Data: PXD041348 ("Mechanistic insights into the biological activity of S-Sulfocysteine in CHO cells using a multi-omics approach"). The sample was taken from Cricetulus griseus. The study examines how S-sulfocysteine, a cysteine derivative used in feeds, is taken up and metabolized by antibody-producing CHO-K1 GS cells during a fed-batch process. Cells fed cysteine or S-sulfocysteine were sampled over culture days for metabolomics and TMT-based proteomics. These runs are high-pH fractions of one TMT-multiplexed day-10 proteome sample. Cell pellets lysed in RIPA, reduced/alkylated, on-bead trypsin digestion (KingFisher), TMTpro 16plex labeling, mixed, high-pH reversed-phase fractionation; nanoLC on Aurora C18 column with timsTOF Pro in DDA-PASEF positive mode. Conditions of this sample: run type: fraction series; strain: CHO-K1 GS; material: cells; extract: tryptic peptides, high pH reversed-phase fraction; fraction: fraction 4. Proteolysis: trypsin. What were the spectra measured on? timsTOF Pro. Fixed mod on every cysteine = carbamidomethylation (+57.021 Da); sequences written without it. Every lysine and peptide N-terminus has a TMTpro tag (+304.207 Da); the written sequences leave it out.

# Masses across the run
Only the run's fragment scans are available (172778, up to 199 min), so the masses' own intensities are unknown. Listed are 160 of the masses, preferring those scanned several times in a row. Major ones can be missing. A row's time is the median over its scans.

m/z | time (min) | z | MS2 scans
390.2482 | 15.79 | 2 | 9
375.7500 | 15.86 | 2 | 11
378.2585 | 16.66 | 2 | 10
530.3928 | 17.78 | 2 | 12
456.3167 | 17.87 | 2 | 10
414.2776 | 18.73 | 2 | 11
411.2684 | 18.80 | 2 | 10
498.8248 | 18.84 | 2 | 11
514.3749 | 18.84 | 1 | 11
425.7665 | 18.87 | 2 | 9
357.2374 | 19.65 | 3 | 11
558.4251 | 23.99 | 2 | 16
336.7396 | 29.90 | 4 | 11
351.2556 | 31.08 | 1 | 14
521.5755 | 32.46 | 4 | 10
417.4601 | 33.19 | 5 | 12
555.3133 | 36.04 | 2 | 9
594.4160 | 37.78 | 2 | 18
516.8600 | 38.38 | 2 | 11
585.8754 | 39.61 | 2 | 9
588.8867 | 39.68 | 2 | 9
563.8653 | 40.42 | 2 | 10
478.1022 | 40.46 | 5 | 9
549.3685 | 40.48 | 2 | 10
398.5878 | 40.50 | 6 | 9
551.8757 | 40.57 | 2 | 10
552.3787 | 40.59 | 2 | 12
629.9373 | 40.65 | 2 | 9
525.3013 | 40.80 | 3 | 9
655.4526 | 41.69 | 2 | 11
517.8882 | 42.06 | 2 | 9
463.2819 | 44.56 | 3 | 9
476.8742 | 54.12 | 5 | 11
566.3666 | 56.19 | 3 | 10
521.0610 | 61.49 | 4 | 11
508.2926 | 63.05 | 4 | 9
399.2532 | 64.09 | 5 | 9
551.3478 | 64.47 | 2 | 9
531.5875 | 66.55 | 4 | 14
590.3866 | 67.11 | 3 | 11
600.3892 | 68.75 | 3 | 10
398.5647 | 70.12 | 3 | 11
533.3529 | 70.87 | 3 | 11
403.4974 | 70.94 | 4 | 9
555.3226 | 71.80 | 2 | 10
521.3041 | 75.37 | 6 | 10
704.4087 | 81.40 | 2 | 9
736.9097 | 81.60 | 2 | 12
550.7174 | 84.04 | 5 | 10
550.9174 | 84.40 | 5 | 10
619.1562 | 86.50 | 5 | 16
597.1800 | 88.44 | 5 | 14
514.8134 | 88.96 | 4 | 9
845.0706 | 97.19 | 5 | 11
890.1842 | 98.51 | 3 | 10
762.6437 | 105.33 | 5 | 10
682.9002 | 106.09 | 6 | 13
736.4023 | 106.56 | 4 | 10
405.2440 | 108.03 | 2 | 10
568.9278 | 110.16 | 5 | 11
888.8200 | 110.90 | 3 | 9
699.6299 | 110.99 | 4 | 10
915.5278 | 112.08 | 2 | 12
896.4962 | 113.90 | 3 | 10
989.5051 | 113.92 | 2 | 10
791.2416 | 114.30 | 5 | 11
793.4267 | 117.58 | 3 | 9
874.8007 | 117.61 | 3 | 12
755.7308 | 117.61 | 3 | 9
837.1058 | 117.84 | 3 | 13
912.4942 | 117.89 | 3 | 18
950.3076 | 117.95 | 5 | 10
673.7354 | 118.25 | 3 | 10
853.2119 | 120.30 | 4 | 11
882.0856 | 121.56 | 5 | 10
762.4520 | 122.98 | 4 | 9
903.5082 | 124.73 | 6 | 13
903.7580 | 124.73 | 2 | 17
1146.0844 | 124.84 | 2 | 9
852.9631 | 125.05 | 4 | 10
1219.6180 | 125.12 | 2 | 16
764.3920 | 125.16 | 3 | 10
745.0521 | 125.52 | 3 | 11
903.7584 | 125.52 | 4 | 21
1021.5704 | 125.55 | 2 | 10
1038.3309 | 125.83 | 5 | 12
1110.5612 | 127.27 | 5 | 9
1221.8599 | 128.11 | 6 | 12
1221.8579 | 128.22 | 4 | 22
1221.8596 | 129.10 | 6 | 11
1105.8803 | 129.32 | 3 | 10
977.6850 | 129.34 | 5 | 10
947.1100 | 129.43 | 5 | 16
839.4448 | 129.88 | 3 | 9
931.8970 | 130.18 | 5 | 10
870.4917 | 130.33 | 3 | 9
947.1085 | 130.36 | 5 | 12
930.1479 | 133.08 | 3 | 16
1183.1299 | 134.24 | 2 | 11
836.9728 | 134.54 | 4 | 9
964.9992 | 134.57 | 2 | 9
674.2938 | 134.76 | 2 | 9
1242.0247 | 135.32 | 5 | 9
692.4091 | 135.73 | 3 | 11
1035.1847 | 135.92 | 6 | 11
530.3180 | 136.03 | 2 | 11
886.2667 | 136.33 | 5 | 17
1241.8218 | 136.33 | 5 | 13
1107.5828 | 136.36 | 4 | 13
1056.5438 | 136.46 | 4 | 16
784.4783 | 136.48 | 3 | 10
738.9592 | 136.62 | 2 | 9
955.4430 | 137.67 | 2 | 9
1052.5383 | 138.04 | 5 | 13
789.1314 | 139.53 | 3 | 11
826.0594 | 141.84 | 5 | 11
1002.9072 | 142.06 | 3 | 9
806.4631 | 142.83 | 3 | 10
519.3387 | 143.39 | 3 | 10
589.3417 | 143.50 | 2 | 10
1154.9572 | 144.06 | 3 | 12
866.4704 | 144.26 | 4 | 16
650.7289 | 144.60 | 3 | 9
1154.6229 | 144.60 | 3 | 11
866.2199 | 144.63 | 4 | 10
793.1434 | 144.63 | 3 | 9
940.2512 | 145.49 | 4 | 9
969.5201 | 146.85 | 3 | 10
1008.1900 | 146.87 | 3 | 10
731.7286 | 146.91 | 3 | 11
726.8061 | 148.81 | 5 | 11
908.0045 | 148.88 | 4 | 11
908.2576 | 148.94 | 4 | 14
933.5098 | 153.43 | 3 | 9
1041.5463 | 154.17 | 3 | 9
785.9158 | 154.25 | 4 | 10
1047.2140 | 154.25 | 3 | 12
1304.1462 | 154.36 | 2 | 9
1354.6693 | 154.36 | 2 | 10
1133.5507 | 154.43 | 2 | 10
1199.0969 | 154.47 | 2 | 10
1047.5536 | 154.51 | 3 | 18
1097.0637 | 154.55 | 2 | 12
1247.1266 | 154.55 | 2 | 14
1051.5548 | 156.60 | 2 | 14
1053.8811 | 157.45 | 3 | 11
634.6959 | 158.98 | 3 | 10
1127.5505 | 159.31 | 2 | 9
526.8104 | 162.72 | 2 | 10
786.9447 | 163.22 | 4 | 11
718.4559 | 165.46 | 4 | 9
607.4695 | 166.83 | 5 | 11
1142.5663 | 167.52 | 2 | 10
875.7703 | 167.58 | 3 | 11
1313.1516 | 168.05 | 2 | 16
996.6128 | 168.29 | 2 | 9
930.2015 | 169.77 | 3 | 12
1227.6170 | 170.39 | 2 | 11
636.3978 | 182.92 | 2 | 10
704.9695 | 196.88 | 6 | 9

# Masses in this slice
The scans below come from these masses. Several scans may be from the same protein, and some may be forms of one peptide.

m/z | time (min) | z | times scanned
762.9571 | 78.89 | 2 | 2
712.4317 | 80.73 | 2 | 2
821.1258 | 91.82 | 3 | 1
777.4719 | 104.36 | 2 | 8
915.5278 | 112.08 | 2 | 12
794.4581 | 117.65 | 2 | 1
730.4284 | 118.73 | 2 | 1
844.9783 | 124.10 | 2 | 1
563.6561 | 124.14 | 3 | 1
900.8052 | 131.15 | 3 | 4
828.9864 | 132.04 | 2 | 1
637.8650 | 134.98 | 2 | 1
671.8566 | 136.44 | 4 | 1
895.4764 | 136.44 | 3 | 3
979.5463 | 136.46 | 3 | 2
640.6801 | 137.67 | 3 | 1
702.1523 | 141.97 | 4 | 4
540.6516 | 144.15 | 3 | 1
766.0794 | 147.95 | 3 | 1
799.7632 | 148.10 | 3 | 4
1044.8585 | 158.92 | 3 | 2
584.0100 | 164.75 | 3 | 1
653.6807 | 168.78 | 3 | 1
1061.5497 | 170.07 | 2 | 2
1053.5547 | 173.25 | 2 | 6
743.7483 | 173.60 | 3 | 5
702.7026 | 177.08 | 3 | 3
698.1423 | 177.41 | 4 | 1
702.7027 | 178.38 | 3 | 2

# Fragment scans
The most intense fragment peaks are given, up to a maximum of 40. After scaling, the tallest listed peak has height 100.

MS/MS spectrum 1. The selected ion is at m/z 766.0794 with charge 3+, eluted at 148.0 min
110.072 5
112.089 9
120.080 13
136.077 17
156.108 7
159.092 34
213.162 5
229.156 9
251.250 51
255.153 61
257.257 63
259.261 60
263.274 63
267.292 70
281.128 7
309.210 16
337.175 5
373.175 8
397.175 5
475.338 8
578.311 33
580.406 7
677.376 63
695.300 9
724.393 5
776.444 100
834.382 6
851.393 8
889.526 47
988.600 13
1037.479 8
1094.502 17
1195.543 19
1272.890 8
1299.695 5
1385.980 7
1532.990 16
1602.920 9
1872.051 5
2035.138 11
Possible identities:
1. TGDVVIVLTGWRPGSGYTN - very strong
Protein: Pyruvate kinase (Pkm, A0A9J7K853)
Annotated peaks:
b5	776.444
b4	677.376
b6	889.526
imm. W	159.092
b3	578.311
y11	1195.543
y10	1094.502
imm. Y	136.077
b7	988.600
y7	695.300
y9	1037.479
y8	851.393
y8-NH3	834.382
y3	397.175

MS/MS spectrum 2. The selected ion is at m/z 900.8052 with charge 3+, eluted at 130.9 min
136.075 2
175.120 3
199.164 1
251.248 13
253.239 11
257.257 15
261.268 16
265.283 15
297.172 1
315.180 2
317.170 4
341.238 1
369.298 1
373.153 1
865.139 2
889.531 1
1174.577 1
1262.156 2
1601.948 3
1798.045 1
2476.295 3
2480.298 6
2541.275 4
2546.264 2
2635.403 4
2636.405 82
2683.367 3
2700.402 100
Possible identities:
1. TGDVVIVLTGWRPGSGYTNTM(ox)R - weak
Protein: Pyruvate kinase (Pkm, A0A9J7K853), if the peptide is right
Annotated peaks:
precursor	2700.402
b12	1601.948
y1	175.120
imm. Y	136.075
b6	889.531

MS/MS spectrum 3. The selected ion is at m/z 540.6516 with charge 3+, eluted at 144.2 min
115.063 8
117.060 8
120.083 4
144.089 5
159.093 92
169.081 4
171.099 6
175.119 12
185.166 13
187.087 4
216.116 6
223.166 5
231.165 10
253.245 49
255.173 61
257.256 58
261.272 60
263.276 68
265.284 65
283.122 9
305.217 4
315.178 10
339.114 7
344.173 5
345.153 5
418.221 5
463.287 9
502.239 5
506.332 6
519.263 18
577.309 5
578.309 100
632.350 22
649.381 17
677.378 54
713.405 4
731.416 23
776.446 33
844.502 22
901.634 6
Relative to scan 1, the neutral mass is about 676.28 Da lighter. The peaks in common include scan 1's b3, b4 and b5. Shifted by that mass: that scan's y10 to 418.221 (y3 here), y11 to 519.263 (y4 here).
Possible identities:
1. TGDVVIVLTGWR - very strong
Protein: Pyruvate kinase (Pkm, A0A9J7K853)
Annotated peaks:
b3	578.309
imm. W	159.093
b4	677.378
b5	776.446
y6	731.416
y7	844.502
y5	632.350
y4	519.263
a4	649.381
y1	175.119
b2	463.287
y3	418.221
y2-NH3	344.173
internal TGW	345.153
y4-NH3	502.239
y6-H2O	713.405

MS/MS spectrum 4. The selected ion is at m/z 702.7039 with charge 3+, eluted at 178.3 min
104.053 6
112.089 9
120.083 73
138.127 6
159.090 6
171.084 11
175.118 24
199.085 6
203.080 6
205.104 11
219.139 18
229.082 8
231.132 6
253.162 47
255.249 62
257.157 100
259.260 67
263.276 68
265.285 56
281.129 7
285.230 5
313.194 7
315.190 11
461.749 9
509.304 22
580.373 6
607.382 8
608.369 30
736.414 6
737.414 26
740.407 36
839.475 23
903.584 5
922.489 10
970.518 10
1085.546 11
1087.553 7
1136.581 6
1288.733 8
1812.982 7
Possible identities:
1. FGVEQGVDMVFASFIR - very strong
Protein: Pyruvate kinase (Pkm, A0A9J7K853)
Annotated peaks:
imm. F	120.083
y6	740.407
b3	608.369
b4	737.414
y1	175.118
y7	839.475
b2	509.304
y9	1085.546
b6	922.489
y8	970.518
imm. M	104.053
b8	1136.581
a3	580.373

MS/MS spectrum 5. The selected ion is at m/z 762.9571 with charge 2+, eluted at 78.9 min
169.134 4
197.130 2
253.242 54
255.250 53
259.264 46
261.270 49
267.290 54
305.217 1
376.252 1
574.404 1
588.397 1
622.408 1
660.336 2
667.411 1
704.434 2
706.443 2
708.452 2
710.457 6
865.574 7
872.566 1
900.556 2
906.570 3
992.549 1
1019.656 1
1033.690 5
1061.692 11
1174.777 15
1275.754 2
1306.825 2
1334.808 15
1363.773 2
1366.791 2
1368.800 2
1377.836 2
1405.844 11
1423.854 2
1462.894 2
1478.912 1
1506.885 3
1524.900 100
Possible identities:
1. AGKPVICAT - strong
Protein: Pyruvate kinase (Pkm, A0A9J7K853)
Annotated peaks:
precursor	1524.900
b6	1174.777
b7	1334.808
b5	1061.692
b8	1405.844
b3	865.574
y6	660.336
b1	376.252

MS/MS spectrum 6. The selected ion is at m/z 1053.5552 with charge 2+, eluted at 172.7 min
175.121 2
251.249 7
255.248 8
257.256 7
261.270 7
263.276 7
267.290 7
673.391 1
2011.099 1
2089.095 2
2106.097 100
Possible identities:
1. FGVEQGVDMVFASFIR - weak
Protein: Pyruvate kinase (Pkm, A0A9J7K853), if the peptide is right
Annotated peaks:
precursor	2106.097
y1	175.121

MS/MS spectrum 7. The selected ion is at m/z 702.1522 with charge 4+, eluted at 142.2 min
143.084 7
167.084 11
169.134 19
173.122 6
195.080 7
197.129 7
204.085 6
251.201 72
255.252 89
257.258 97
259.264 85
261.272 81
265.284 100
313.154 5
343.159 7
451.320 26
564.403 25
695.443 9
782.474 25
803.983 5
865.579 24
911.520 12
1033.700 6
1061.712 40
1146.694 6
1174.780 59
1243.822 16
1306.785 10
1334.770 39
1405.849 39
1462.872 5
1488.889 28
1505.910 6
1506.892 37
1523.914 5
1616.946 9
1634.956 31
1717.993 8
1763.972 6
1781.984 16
Against scan 5, the neutral mass is about 1280.68 Da heavier. Recurring here: that scan's b3, b6 and b8.
Possible identities:
1. AGKPVICATQM(ox)LESMIK - very strong
Protein: Pyruvate kinase (Pkm, A0A9J7K853)
Annotated peaks:
b6	1174.780
b8	1405.849
b9	1506.892
b10	1634.956
b9-H2O	1488.889
y1	451.320
y2	564.403
y4	782.474
b3	865.579
b11	1781.984
y5	911.520
b10-H2O	1616.946
y3	695.443
b11-CH4SO	1717.993
b11-H2O	1763.972

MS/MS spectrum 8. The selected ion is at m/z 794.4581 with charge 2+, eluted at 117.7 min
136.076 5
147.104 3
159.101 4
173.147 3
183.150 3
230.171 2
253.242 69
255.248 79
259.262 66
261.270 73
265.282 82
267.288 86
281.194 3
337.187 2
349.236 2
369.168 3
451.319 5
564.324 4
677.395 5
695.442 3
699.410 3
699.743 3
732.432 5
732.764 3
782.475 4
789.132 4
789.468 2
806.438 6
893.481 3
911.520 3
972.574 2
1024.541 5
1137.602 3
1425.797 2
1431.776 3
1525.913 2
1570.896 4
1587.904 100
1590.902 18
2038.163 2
Compared with scan 7, the neutral mass is about 1217.68 Da lighter. Shared peaks include scan 7's y1, y3, y4 and y5.
Possible identities:
1. QMLESMIK - moderate
Protein: Pyruvate kinase (Pkm, A0A9J7K853), if the peptide is right
Annotated peaks:
precursor	1587.904
b4	806.438
y1	451.319
b3	677.395
y4	782.475
b7	1137.602
y5	911.520
b5	893.481
y3	695.442

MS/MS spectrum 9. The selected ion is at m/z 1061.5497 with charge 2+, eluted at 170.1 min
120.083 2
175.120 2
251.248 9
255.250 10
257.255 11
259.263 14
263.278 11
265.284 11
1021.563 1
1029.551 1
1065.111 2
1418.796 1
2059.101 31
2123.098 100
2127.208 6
Possible identities:
1. FGVEQGVDM(ox)VFASFIR - weak
Protein: Pyruvate kinase (Pkm, A0A9J7K853), if the peptide is right
Annotated peaks:
y1	175.120
imm. F	120.083
precursor-CH4SO++	1029.551
b7	1021.563

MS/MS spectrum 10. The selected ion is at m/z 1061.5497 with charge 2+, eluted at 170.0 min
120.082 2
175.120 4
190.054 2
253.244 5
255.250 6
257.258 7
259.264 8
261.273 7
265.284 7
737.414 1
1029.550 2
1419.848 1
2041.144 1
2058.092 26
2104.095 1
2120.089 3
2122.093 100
Possible identities:
1. FGVEQGVDM(ox)VFASFIR - weak
Protein: Pyruvate kinase (Pkm, A0A9J7K853), if the peptide is right
Annotated peaks:
precursor	2122.093
y1	175.120
precursor-CH4SO++	1029.550
imm. F	120.082
b4	737.414

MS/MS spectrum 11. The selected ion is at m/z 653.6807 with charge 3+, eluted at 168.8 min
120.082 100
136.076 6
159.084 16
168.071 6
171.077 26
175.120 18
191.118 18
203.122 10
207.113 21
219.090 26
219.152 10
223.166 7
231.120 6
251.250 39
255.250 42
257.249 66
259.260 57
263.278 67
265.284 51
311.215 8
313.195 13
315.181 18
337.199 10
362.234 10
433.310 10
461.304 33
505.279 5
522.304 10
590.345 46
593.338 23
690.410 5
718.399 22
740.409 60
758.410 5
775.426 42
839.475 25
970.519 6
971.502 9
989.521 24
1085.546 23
Compared with scan 4, this peptide measures about 147.07 Da lighter. Recurring here: that scan's y1, y6, y7, y8 and y9. Shifted by that mass: scan 4's b2 to 362.234 (b1 here), b3 to 461.304 (b2 here), b4 to 590.345 (b3 here), b6 to 775.426 (b5 here), b8 to 989.521 (b7 here).
Possible identities:
1. GVEQGVDMVFASFIR - very strong
Protein: Pyruvate kinase (Pkm, A0A9J7K853)
Annotated peaks:
imm. F	120.082
y6	740.409
b3	590.345
b5	775.426
b2	461.304
y7	839.475
b7	989.521
y5	593.338
y9	1085.546
b4	718.399
y1	175.120
a2	433.310
y4	522.304
b1	362.234
b7-H2O	971.502
y8	970.519
a4	690.410
b5-NH3	758.410
y4-NH3	505.279

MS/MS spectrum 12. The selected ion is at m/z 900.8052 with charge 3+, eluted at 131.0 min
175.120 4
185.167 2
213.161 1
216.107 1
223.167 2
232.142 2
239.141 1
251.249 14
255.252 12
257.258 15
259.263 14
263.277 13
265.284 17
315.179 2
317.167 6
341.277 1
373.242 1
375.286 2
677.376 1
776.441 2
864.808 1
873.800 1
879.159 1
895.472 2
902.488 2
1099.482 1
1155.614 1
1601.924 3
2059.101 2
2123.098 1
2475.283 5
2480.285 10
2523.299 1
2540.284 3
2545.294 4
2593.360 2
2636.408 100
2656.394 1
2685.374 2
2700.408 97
Against scan 1, the neutral mass is about 404.18 Da heavier. The peaks in common include that scan's b4 and b5. Shifted by that mass: that scan's y7 to 1099.482 (y10 here).
Possible identities:
1. TGDVVIVLTGWRPGSGYTNTM(ox)R - weak
Protein: Pyruvate kinase (Pkm, A0A9J7K853), if the peptide is right
Annotated peaks:
precursor	2700.408
y1	175.120
b12	1601.924
y19-CH4SO	2059.101
b5	776.441
b4	677.376
y19	2123.098
y10	1099.482

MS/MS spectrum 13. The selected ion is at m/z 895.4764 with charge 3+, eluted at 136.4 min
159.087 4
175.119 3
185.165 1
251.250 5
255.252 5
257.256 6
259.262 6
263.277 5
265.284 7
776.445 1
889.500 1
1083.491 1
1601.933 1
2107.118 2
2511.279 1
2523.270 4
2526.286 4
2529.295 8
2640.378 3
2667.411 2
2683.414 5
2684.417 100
Possible identities:
1. TGDVVIVLTGWRPGSGYTNTMR - weak
Protein: Pyruvate kinase (Pkm, A0A9J7K853), if the peptide is right
Annotated peaks:
precursor	2684.417
y1	175.119
y19	2107.118
b5	776.445
y10	1083.491
b12	1601.933

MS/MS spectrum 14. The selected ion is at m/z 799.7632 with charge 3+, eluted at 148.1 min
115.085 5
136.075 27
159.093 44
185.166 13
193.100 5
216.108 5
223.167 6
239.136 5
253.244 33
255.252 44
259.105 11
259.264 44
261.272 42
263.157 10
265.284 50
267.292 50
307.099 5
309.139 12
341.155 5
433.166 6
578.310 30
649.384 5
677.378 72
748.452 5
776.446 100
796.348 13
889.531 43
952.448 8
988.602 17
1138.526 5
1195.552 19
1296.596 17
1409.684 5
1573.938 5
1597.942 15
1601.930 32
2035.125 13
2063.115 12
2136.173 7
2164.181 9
Compared with scan 1, the neutral mass is about 101.05 Da heavier. The peaks in common include that scan's b3, b4, b5, b6 and b7. Moved by the same mass: that scan's y7 to 796.348 (y8 here), y8 to 952.448 (y9 here), y9 to 1138.526 (y10 here), y10 to 1195.552 (y11 here), y11 to 1296.596 (y12 here).
Possible identities:
1. TGDVVIVLTGWRPGSGYTNT - very strong
Protein: Pyruvate kinase (Pkm, A0A9J7K853)
Annotated peaks:
b5	776.446
b4	677.378
imm. W	159.093
b6	889.531
b12	1601.930
b3	578.310
imm. Y	136.075
y11	1195.552
b7	988.602
y12	1296.596
y8	796.348
a17	2035.125
b17	2063.115
b18	2164.181
y9	952.448
a18	2136.173
y10	1138.526
y13	1409.684
a4	649.384
a5	748.452
a12	1573.938

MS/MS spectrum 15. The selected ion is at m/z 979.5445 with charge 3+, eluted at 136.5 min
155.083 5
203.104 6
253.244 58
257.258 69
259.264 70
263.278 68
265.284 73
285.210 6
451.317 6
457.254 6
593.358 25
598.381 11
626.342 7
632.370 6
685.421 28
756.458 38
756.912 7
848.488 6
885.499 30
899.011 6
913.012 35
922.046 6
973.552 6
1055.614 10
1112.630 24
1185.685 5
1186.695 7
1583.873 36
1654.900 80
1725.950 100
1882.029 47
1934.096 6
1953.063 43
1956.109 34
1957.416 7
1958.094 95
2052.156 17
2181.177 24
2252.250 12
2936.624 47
Possible identities:
1. RLAPITNDPTEAAAVGAVEASFK - very strong
Protein: Pyruvate kinase (Pkm, A0A9J7K853)
Annotated peaks:
b14	1725.950
b13	1654.900
b16	1882.029
precursor	2936.624
b17	1953.063
y4	756.458
b12	1583.873
b15++	913.012
y5	885.499
y3	685.421
b8++	593.358
y8	1112.630
b19	2181.177
b18	2052.156
b20	2252.250
y2	598.381
y7	1055.614
b11++	756.912
b8 M+1	1186.695
precursor-H2O+++	973.552
y1	451.317
b8	1185.685

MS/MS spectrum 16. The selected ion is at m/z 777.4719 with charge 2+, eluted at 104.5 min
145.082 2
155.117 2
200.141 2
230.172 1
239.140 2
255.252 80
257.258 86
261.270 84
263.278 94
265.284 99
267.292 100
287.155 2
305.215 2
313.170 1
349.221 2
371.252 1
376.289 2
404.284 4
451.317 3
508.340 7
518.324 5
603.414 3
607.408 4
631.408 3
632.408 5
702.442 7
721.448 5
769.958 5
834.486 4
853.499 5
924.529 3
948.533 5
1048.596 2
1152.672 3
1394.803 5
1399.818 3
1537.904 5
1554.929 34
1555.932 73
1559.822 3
Possible identities:
1. VNLAMNVGK - strong
Protein: Pyruvate kinase (Pkm, A0A9J7K853)
Annotated peaks:
y2	508.340
b4	702.442
b2	518.324
y4	721.448
b1	404.284
y3	607.408
a3	603.414
b3	631.408
y1	451.317
a1	376.289
cleaved tag	305.215

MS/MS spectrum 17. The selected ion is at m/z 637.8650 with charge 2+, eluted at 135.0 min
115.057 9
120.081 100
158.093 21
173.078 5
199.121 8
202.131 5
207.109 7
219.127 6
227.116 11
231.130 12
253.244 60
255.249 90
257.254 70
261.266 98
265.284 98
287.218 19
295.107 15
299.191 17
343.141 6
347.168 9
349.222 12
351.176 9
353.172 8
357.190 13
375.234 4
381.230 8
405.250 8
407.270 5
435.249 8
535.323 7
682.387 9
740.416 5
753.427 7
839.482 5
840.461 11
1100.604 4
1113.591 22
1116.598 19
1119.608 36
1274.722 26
Possible identities:
1. MVFASFIR - strong
Protein: Pyruvate kinase (Pkm, A0A9J7K853)
Annotated peaks:
imm. F	120.081
precursor	1274.722
y1-NH3	158.093
b5	840.461
b3	682.387
b4	753.427
b2	535.323
y7	839.482
y6	740.416
b7	1100.604

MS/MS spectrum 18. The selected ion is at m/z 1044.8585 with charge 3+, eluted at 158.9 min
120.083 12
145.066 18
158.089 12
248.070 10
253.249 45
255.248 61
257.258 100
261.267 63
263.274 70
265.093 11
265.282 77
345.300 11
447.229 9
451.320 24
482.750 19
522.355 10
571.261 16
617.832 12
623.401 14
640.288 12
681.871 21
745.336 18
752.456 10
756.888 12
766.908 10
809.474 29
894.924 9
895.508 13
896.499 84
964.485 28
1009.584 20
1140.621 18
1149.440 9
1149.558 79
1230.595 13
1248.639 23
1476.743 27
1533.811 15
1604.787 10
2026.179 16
Possible identities:
1. AESSDVANAVLDGADCIMLSGETAK - very strong
Protein: Pyruvate kinase (Pkm, A0A9J7K853)
Annotated peaks:
y6	896.499
b9	1149.558
y5	809.474
b7	964.485
b12	1476.743
y1	451.320
b10	1248.639
y7	1009.584
y8	1140.621
y3	623.401
b14	1604.787
y4	752.456
y2	522.355

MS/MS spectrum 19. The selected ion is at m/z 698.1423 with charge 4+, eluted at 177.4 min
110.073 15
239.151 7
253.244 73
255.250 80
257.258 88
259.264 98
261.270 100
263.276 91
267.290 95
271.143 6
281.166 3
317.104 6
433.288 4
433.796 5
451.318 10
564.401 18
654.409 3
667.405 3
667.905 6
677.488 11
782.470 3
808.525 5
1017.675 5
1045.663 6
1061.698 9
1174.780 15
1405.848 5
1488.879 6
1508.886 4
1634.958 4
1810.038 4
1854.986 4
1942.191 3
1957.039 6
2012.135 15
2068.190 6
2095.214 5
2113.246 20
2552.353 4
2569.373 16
Against scan 7, the neutral mass is about 16.04 Da lighter. Recurring here: that scan's b6, b8, b10, y1, y2 and y4.
Possible identities:
1. AGKPVICATQMLESMIK - strong
Protein: Pyruvate kinase (Pkm, A0A9J7K853)
Annotated peaks:
y2	564.401
b6	1174.780
y1	451.318
b5	1061.698
b9-H2O	1488.879
b7++	667.905
b8	1405.848
b10	1634.958
b3++	433.288
y4	782.470

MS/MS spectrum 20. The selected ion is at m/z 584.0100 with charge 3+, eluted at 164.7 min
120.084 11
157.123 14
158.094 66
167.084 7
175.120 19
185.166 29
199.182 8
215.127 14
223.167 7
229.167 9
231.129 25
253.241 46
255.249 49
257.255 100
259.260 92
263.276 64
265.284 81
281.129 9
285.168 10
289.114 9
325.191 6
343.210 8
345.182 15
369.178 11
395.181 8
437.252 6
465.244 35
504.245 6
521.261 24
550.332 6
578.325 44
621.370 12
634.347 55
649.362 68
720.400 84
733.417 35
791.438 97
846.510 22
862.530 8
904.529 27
Possible identities:
1. CLAAALIVLTTSGR - very strong
Protein: a variant or close relative of Pyruvate kinase (Pkm, A0A9J7K853)
Annotated peaks:
b5	791.438
b4	720.400
b3	649.362
y1-NH3	158.094
y6	634.347
b2	578.325
b1	465.244
y7	733.417
b6	904.529
y5	521.261
y8	846.510
y1	175.120
a3	621.370
a2	550.332
y5-NH3	504.245
a1	437.252

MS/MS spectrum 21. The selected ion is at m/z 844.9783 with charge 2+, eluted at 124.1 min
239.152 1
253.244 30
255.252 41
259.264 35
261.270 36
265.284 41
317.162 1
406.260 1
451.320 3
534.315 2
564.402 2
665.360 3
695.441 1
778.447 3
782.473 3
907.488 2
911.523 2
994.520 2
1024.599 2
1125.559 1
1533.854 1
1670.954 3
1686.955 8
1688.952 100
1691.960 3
Compared with scan 19, this peptide measures about 1100.60 Da lighter. Recurring here: that scan's y1, y2 and y4.
Possible identities:
1. TQMLESMIK - strong
Protein: Pyruvate kinase (Pkm, A0A9J7K853)
Annotated peaks:
precursor	1688.952
y4	782.473
y1	451.320
b4	778.447
b3	665.360
b5	907.488
b2	534.315
y5	911.523
y2	564.402
b6	994.520
y6	1024.599
y3	695.441
b7	1125.559
b1	406.260

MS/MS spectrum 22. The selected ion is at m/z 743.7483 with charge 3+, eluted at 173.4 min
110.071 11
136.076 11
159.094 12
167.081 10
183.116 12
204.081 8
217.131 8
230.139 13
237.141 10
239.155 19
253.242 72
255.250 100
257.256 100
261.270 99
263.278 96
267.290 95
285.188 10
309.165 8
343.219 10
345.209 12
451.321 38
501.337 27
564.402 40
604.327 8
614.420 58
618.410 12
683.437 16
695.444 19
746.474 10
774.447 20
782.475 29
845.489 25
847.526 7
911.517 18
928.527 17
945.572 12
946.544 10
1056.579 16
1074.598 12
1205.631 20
Against scan 21, this peptide measures about 540.28 Da heavier. Recurring here: that scan's y1, y2, y3, y4 and y5. Shifted by that mass: scan 21's b1 to 946.544 (b6 here), b2 to 1074.598 (b7 here), b3 to 1205.631 (b8 here).
Possible identities:
1. PVICATQMLESMIK - very strong
Protein: Pyruvate kinase (Pkm, A0A9J7K853)
Annotated peaks:
b3	614.420
y2	564.402
y1	451.321
y4	782.475
b2	501.337
b5	845.489
b4	774.447
b8	1205.631
y3	695.444
y5	911.517
b6-H2O	928.527
b7-H2O	1056.579
b7	1074.598
b6	946.544

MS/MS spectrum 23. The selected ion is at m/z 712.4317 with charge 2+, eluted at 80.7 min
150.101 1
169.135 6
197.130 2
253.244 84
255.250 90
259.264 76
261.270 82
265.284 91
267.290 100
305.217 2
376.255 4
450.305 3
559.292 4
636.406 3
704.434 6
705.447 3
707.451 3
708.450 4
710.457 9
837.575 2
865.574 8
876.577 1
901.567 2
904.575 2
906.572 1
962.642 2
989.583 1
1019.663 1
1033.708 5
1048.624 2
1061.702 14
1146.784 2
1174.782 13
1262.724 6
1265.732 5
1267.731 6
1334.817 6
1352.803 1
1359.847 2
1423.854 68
Relative to scan 5, the neutral mass is about 101.05 Da lighter. Shared peaks include scan 5's b1, b3, b5, b6 and b7. Moved by the same mass: that scan's y6 to 559.292 (y5 here).
Possible identities:
1. AGKPVICA - moderate
Protein: Pyruvate kinase (Pkm, A0A9J7K853), if the peptide is right
Annotated peaks:
b5	1061.702
b6	1174.782
b3	865.574
b7	1334.817
a5	1033.708
b1	376.255
y5	559.292
a6	1146.784
cleaved tag	305.217
b4	962.642
a3	837.575
y7	1048.624

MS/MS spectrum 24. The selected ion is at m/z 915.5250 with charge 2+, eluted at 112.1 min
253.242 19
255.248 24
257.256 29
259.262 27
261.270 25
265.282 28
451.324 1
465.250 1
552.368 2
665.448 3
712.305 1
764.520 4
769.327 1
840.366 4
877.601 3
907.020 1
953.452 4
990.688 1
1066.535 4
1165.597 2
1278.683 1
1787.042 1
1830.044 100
Possible identities:
1. CCSGAIIVLTK - strong
Protein: Pyruvate kinase (Pkm, A0A9J7K853)
Annotated peaks:
precursor	1830.044
b7	1066.535
y4	764.520
b6	953.452
b5	840.366
y3	665.448
y5	877.601
y2	552.368
b8	1165.597
b4	769.327
y1	451.324
b1	465.250
b3	712.305
precursor-NH3++	907.020
y6	990.688
b9	1278.683

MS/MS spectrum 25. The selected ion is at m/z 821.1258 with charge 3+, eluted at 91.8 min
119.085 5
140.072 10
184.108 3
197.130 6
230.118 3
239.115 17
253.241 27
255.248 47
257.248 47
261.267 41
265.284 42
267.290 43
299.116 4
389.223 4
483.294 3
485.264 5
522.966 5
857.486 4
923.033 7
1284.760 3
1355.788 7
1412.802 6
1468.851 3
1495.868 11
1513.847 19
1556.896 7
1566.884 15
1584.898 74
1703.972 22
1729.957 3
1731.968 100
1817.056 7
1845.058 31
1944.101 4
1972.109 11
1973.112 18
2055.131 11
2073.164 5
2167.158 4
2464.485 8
Possible identities:
1. PKPHSEAGTAFIQTQQL - strong
Protein: Pyruvate kinase (Pkm, A0A9J7K853)
Annotated peaks:
b11	1731.968
b10	1584.898
b12	1845.058
a11	1703.972
b9	1513.847
b13	1973.112
b10-H2O	1566.884
b9-H2O	1495.868
a10	1556.896
a12	1817.056
b7	1355.788
b12++	923.033
b8	1412.802
b11-H2O++	857.486
b6	1284.760

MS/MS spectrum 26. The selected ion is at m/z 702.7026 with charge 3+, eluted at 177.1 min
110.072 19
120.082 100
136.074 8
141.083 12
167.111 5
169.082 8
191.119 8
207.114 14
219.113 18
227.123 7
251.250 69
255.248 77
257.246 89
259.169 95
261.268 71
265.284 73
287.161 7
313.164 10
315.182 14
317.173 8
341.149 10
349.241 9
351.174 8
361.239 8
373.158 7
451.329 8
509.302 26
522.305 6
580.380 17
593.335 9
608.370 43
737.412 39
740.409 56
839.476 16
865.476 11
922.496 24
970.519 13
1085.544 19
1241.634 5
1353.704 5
The same precursor as scan 4. The peaks in common include scan 4's b2, b3, b4, b6, y6, y7, y8 and y9.
Possible identities:
1. FGVEQGVDMVFASFIR - very strong
Protein: Pyruvate kinase (Pkm, A0A9J7K853)
Annotated peaks:
imm. F	120.082
y6	740.409
b3	608.370
b4	737.412
b2	509.302
b6	922.496
y9	1085.544
a3	580.380
y7	839.476
y8	970.519
b5	865.476
y5	593.335
y4	522.305
y11	1241.634

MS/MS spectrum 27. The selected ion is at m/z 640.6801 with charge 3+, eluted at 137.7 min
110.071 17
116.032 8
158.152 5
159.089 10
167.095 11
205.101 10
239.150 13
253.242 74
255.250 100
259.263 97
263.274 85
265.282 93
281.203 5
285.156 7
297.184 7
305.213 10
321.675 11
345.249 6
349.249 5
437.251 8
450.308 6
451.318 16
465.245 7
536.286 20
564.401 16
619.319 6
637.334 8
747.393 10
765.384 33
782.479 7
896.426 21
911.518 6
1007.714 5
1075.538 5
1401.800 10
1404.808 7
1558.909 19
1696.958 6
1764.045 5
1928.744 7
Compared with scan 21, this peptide measures about 231.08 Da heavier. Recurring here: that scan's y1, y2, y4 and y5. Moved by the same mass: scan 21's b1 to 637.334 (b3 here), b2 to 765.384 (b4 here), b3 to 896.426 (b5 here).
Possible identities:
1. CATQMLESMIK - very strong
Protein: Pyruvate kinase (Pkm, A0A9J7K853)
Annotated peaks:
b4	765.384
b5	896.426
b2	536.286
y2	564.401
y1	451.318
cleaved tag	305.213
b3	637.334
a1	437.251
b1	465.245
y4	782.479
y5	911.518
b3-H2O	619.319

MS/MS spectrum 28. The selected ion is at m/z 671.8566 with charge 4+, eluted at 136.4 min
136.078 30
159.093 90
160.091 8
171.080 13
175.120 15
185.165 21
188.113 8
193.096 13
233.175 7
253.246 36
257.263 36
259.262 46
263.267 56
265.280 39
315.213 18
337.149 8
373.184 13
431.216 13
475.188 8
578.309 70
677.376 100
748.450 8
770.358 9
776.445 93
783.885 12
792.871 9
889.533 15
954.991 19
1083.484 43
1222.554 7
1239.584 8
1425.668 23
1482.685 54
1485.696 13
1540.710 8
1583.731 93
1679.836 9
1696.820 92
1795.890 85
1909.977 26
Against scan 14, the neutral mass is about 287.13 Da heavier. The peaks in common include that scan's b3, b4, b5 and b6. Moved by the same mass: scan 14's y8 to 1083.484 (y10 here), y9 to 1239.584 (y11 here), y10 to 1425.668 (y12 here), y11 to 1482.685 (y13 here), y12 to 1583.731 (y14 here).
Possible identities:
1. TGDVVIVLTGWRPGSGYTNTMR - very strong
Protein: Pyruvate kinase (Pkm, A0A9J7K853)
Annotated peaks:
b4	677.376
b5	776.445
y14	1583.731
y15	1696.820
imm. W	159.093
y16	1795.890
b3	578.309
y13	1482.685
y10	1083.484
imm. Y	136.078
y12	1425.668
y17++	954.991
b6	889.533
y1	175.120
a5	748.450
y11	1239.584
y11-NH3	1222.554

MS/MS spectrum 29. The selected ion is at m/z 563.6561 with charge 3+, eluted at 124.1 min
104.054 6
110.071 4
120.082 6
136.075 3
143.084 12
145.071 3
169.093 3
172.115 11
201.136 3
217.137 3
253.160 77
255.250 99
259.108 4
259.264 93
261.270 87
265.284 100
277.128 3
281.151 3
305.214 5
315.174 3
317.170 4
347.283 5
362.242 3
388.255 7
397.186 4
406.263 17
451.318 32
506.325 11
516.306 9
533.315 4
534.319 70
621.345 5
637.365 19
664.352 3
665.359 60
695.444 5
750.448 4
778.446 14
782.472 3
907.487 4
Same neutral mass as scan 21, at another charge and at about the same time. Recurring here: that scan's b1, b2, b3, b4, b5, y1, y3 and y4.
Possible identities:
1. TQMLESMIK - very strong
Protein: Pyruvate kinase (Pkm, A0A9J7K853)
Annotated peaks:
b2	534.319
b3	665.359
y1	451.318
a3	637.365
b1	406.263
b4	778.446
a2	506.325
b2-H2O	516.306
imm. M	104.054
y3	695.444
cleaved tag	305.214
b5	907.487
a4	750.448
y4	782.472

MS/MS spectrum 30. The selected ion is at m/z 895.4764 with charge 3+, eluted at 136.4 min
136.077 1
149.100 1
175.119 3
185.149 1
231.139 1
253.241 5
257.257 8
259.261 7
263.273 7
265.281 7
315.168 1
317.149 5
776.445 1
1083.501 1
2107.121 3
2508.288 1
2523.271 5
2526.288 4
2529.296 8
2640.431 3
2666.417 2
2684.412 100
The same neutral mass as scan 28, in a different charge state and at about the same time. Recurring here: scan 28's b5, y1 and y10.
Possible identities:
1. TGDVVIVLTGWRPGSGYTNTMR - weak
Protein: Pyruvate kinase (Pkm, A0A9J7K853), if the peptide is right
Annotated peaks:
precursor	2684.412
y19	2107.121
y1	175.119
imm. Y	136.077
y10	1083.501
b5	776.445

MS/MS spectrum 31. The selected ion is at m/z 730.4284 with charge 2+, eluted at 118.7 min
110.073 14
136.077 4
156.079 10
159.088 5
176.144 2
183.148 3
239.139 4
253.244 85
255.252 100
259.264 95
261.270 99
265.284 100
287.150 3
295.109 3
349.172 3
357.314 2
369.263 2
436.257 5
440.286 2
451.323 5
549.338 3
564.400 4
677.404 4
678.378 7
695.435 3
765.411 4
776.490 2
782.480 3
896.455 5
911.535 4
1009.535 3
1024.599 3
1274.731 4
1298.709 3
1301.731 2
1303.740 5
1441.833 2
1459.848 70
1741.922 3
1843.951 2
Relative to scan 21, the neutral mass is about 229.10 Da lighter. Recurring here: scan 21's y1, y2, y3, y4, y5 and y6. Shifted by that mass: that scan's b3 to 436.257 (b1 here), b4 to 549.338 (b2 here), b5 to 678.378 (b3 here), b6 to 765.411 (b4 here), b7 to 896.455 (b5 here).
Possible identities:
1. MLESMIK - strong
Protein: Pyruvate kinase (Pkm, A0A9J7K853)
Annotated peaks:
precursor	1459.848
b3	678.378
y1	451.323
b5	896.455
b1	436.257
y2	564.400
y5	911.535
b4	765.411
y6	1024.599
b2	549.338
y4	782.480
b6	1009.535
y3	695.435

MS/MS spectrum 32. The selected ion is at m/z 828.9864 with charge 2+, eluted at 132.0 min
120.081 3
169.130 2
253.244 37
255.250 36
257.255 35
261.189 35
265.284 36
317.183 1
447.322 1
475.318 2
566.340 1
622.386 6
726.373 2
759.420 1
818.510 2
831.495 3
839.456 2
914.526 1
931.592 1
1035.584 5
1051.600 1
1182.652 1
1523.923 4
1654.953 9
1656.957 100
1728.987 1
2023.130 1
Possible identities:
1. GIFPVLCKD - strong
Protein: Pyruvate kinase (Pkm, A0A9J7K853)
Annotated peaks:
precursor	1656.957
b3	622.386
y6	1035.584
b8	1523.923
imm. F	120.081
y3	726.373
b2	475.318
y4	839.456
b5	818.510
y2	566.340
y7	1182.652
b6	931.592
a2	447.322

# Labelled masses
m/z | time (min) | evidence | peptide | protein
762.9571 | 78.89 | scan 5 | AGKPVICAT | Pkm
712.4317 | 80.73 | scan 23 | AGKPVICA (uncertain) | Pkm, if the peptide is right
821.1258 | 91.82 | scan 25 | PKPHSEAGTAFIQTQQL | Pkm
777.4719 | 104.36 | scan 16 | VNLAMNVGK | Pkm
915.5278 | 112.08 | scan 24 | CCSGAIIVLTK | Pkm
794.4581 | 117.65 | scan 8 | QMLESMIK (uncertain) | Pkm, if the peptide is right
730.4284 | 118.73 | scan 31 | MLESMIK | Pkm
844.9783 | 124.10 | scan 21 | TQMLESMIK | Pkm
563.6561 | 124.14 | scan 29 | TQMLESMIK | Pkm
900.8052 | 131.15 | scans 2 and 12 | TGDVVIVLTGWRPGSGYTNTM(ox)R (uncertain) | Pkm, if the peptide is right
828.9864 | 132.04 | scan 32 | GIFPVLCKD | Pkm
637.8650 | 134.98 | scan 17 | MVFASFIR | Pkm
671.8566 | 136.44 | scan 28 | TGDVVIVLTGWRPGSGYTNTMR | Pkm
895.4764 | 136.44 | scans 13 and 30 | TGDVVIVLTGWRPGSGYTNTMR (uncertain) | Pkm, if the peptide is right
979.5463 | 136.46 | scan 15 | RLAPITNDPTEAAAVGAVEASFK | Pkm
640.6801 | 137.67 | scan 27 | CATQMLESMIK | Pkm
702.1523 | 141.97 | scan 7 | AGKPVICATQM(ox)LESMIK | Pkm
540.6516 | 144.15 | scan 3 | TGDVVIVLTGWR | Pkm
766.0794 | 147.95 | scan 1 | TGDVVIVLTGWRPGSGYTN | Pkm
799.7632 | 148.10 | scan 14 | TGDVVIVLTGWRPGSGYTNT | Pkm
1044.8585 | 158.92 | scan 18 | AESSDVANAVLDGADCIMLSGETAK | Pkm
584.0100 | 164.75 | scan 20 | CLAAALIVLTTSGR | a variant or close relative of Pkm
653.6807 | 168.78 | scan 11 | GVEQGVDMVFASFIR | Pkm
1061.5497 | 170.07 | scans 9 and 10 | FGVEQGVDM(ox)VFASFIR (uncertain) | Pkm, if the peptide is right
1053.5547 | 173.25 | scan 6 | FGVEQGVDMVFASFIR (uncertain) | Pkm, if the peptide is right
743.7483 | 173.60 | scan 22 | PVICATQMLESMIK | Pkm
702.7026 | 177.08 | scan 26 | FGVEQGVDMVFASFIR | Pkm
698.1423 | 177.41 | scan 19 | AGKPVICATQMLESMIK | Pkm
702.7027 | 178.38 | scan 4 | FGVEQGVDMVFASFIR | Pkm

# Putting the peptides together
- Scans 1, 3, 4, 5, 7, 11, 14, 15, 16, 17, 18, 19, 20, 21, 22, 24, 25, 26, 27, 28, 29, 31 and 32: 20 peptides of Pyruvate kinase (Pkm, A0A9J7K853) or of its close relatives. Scans 2, 6, 8, 9, 10, 12, 13, 23 and 30 may belong here too.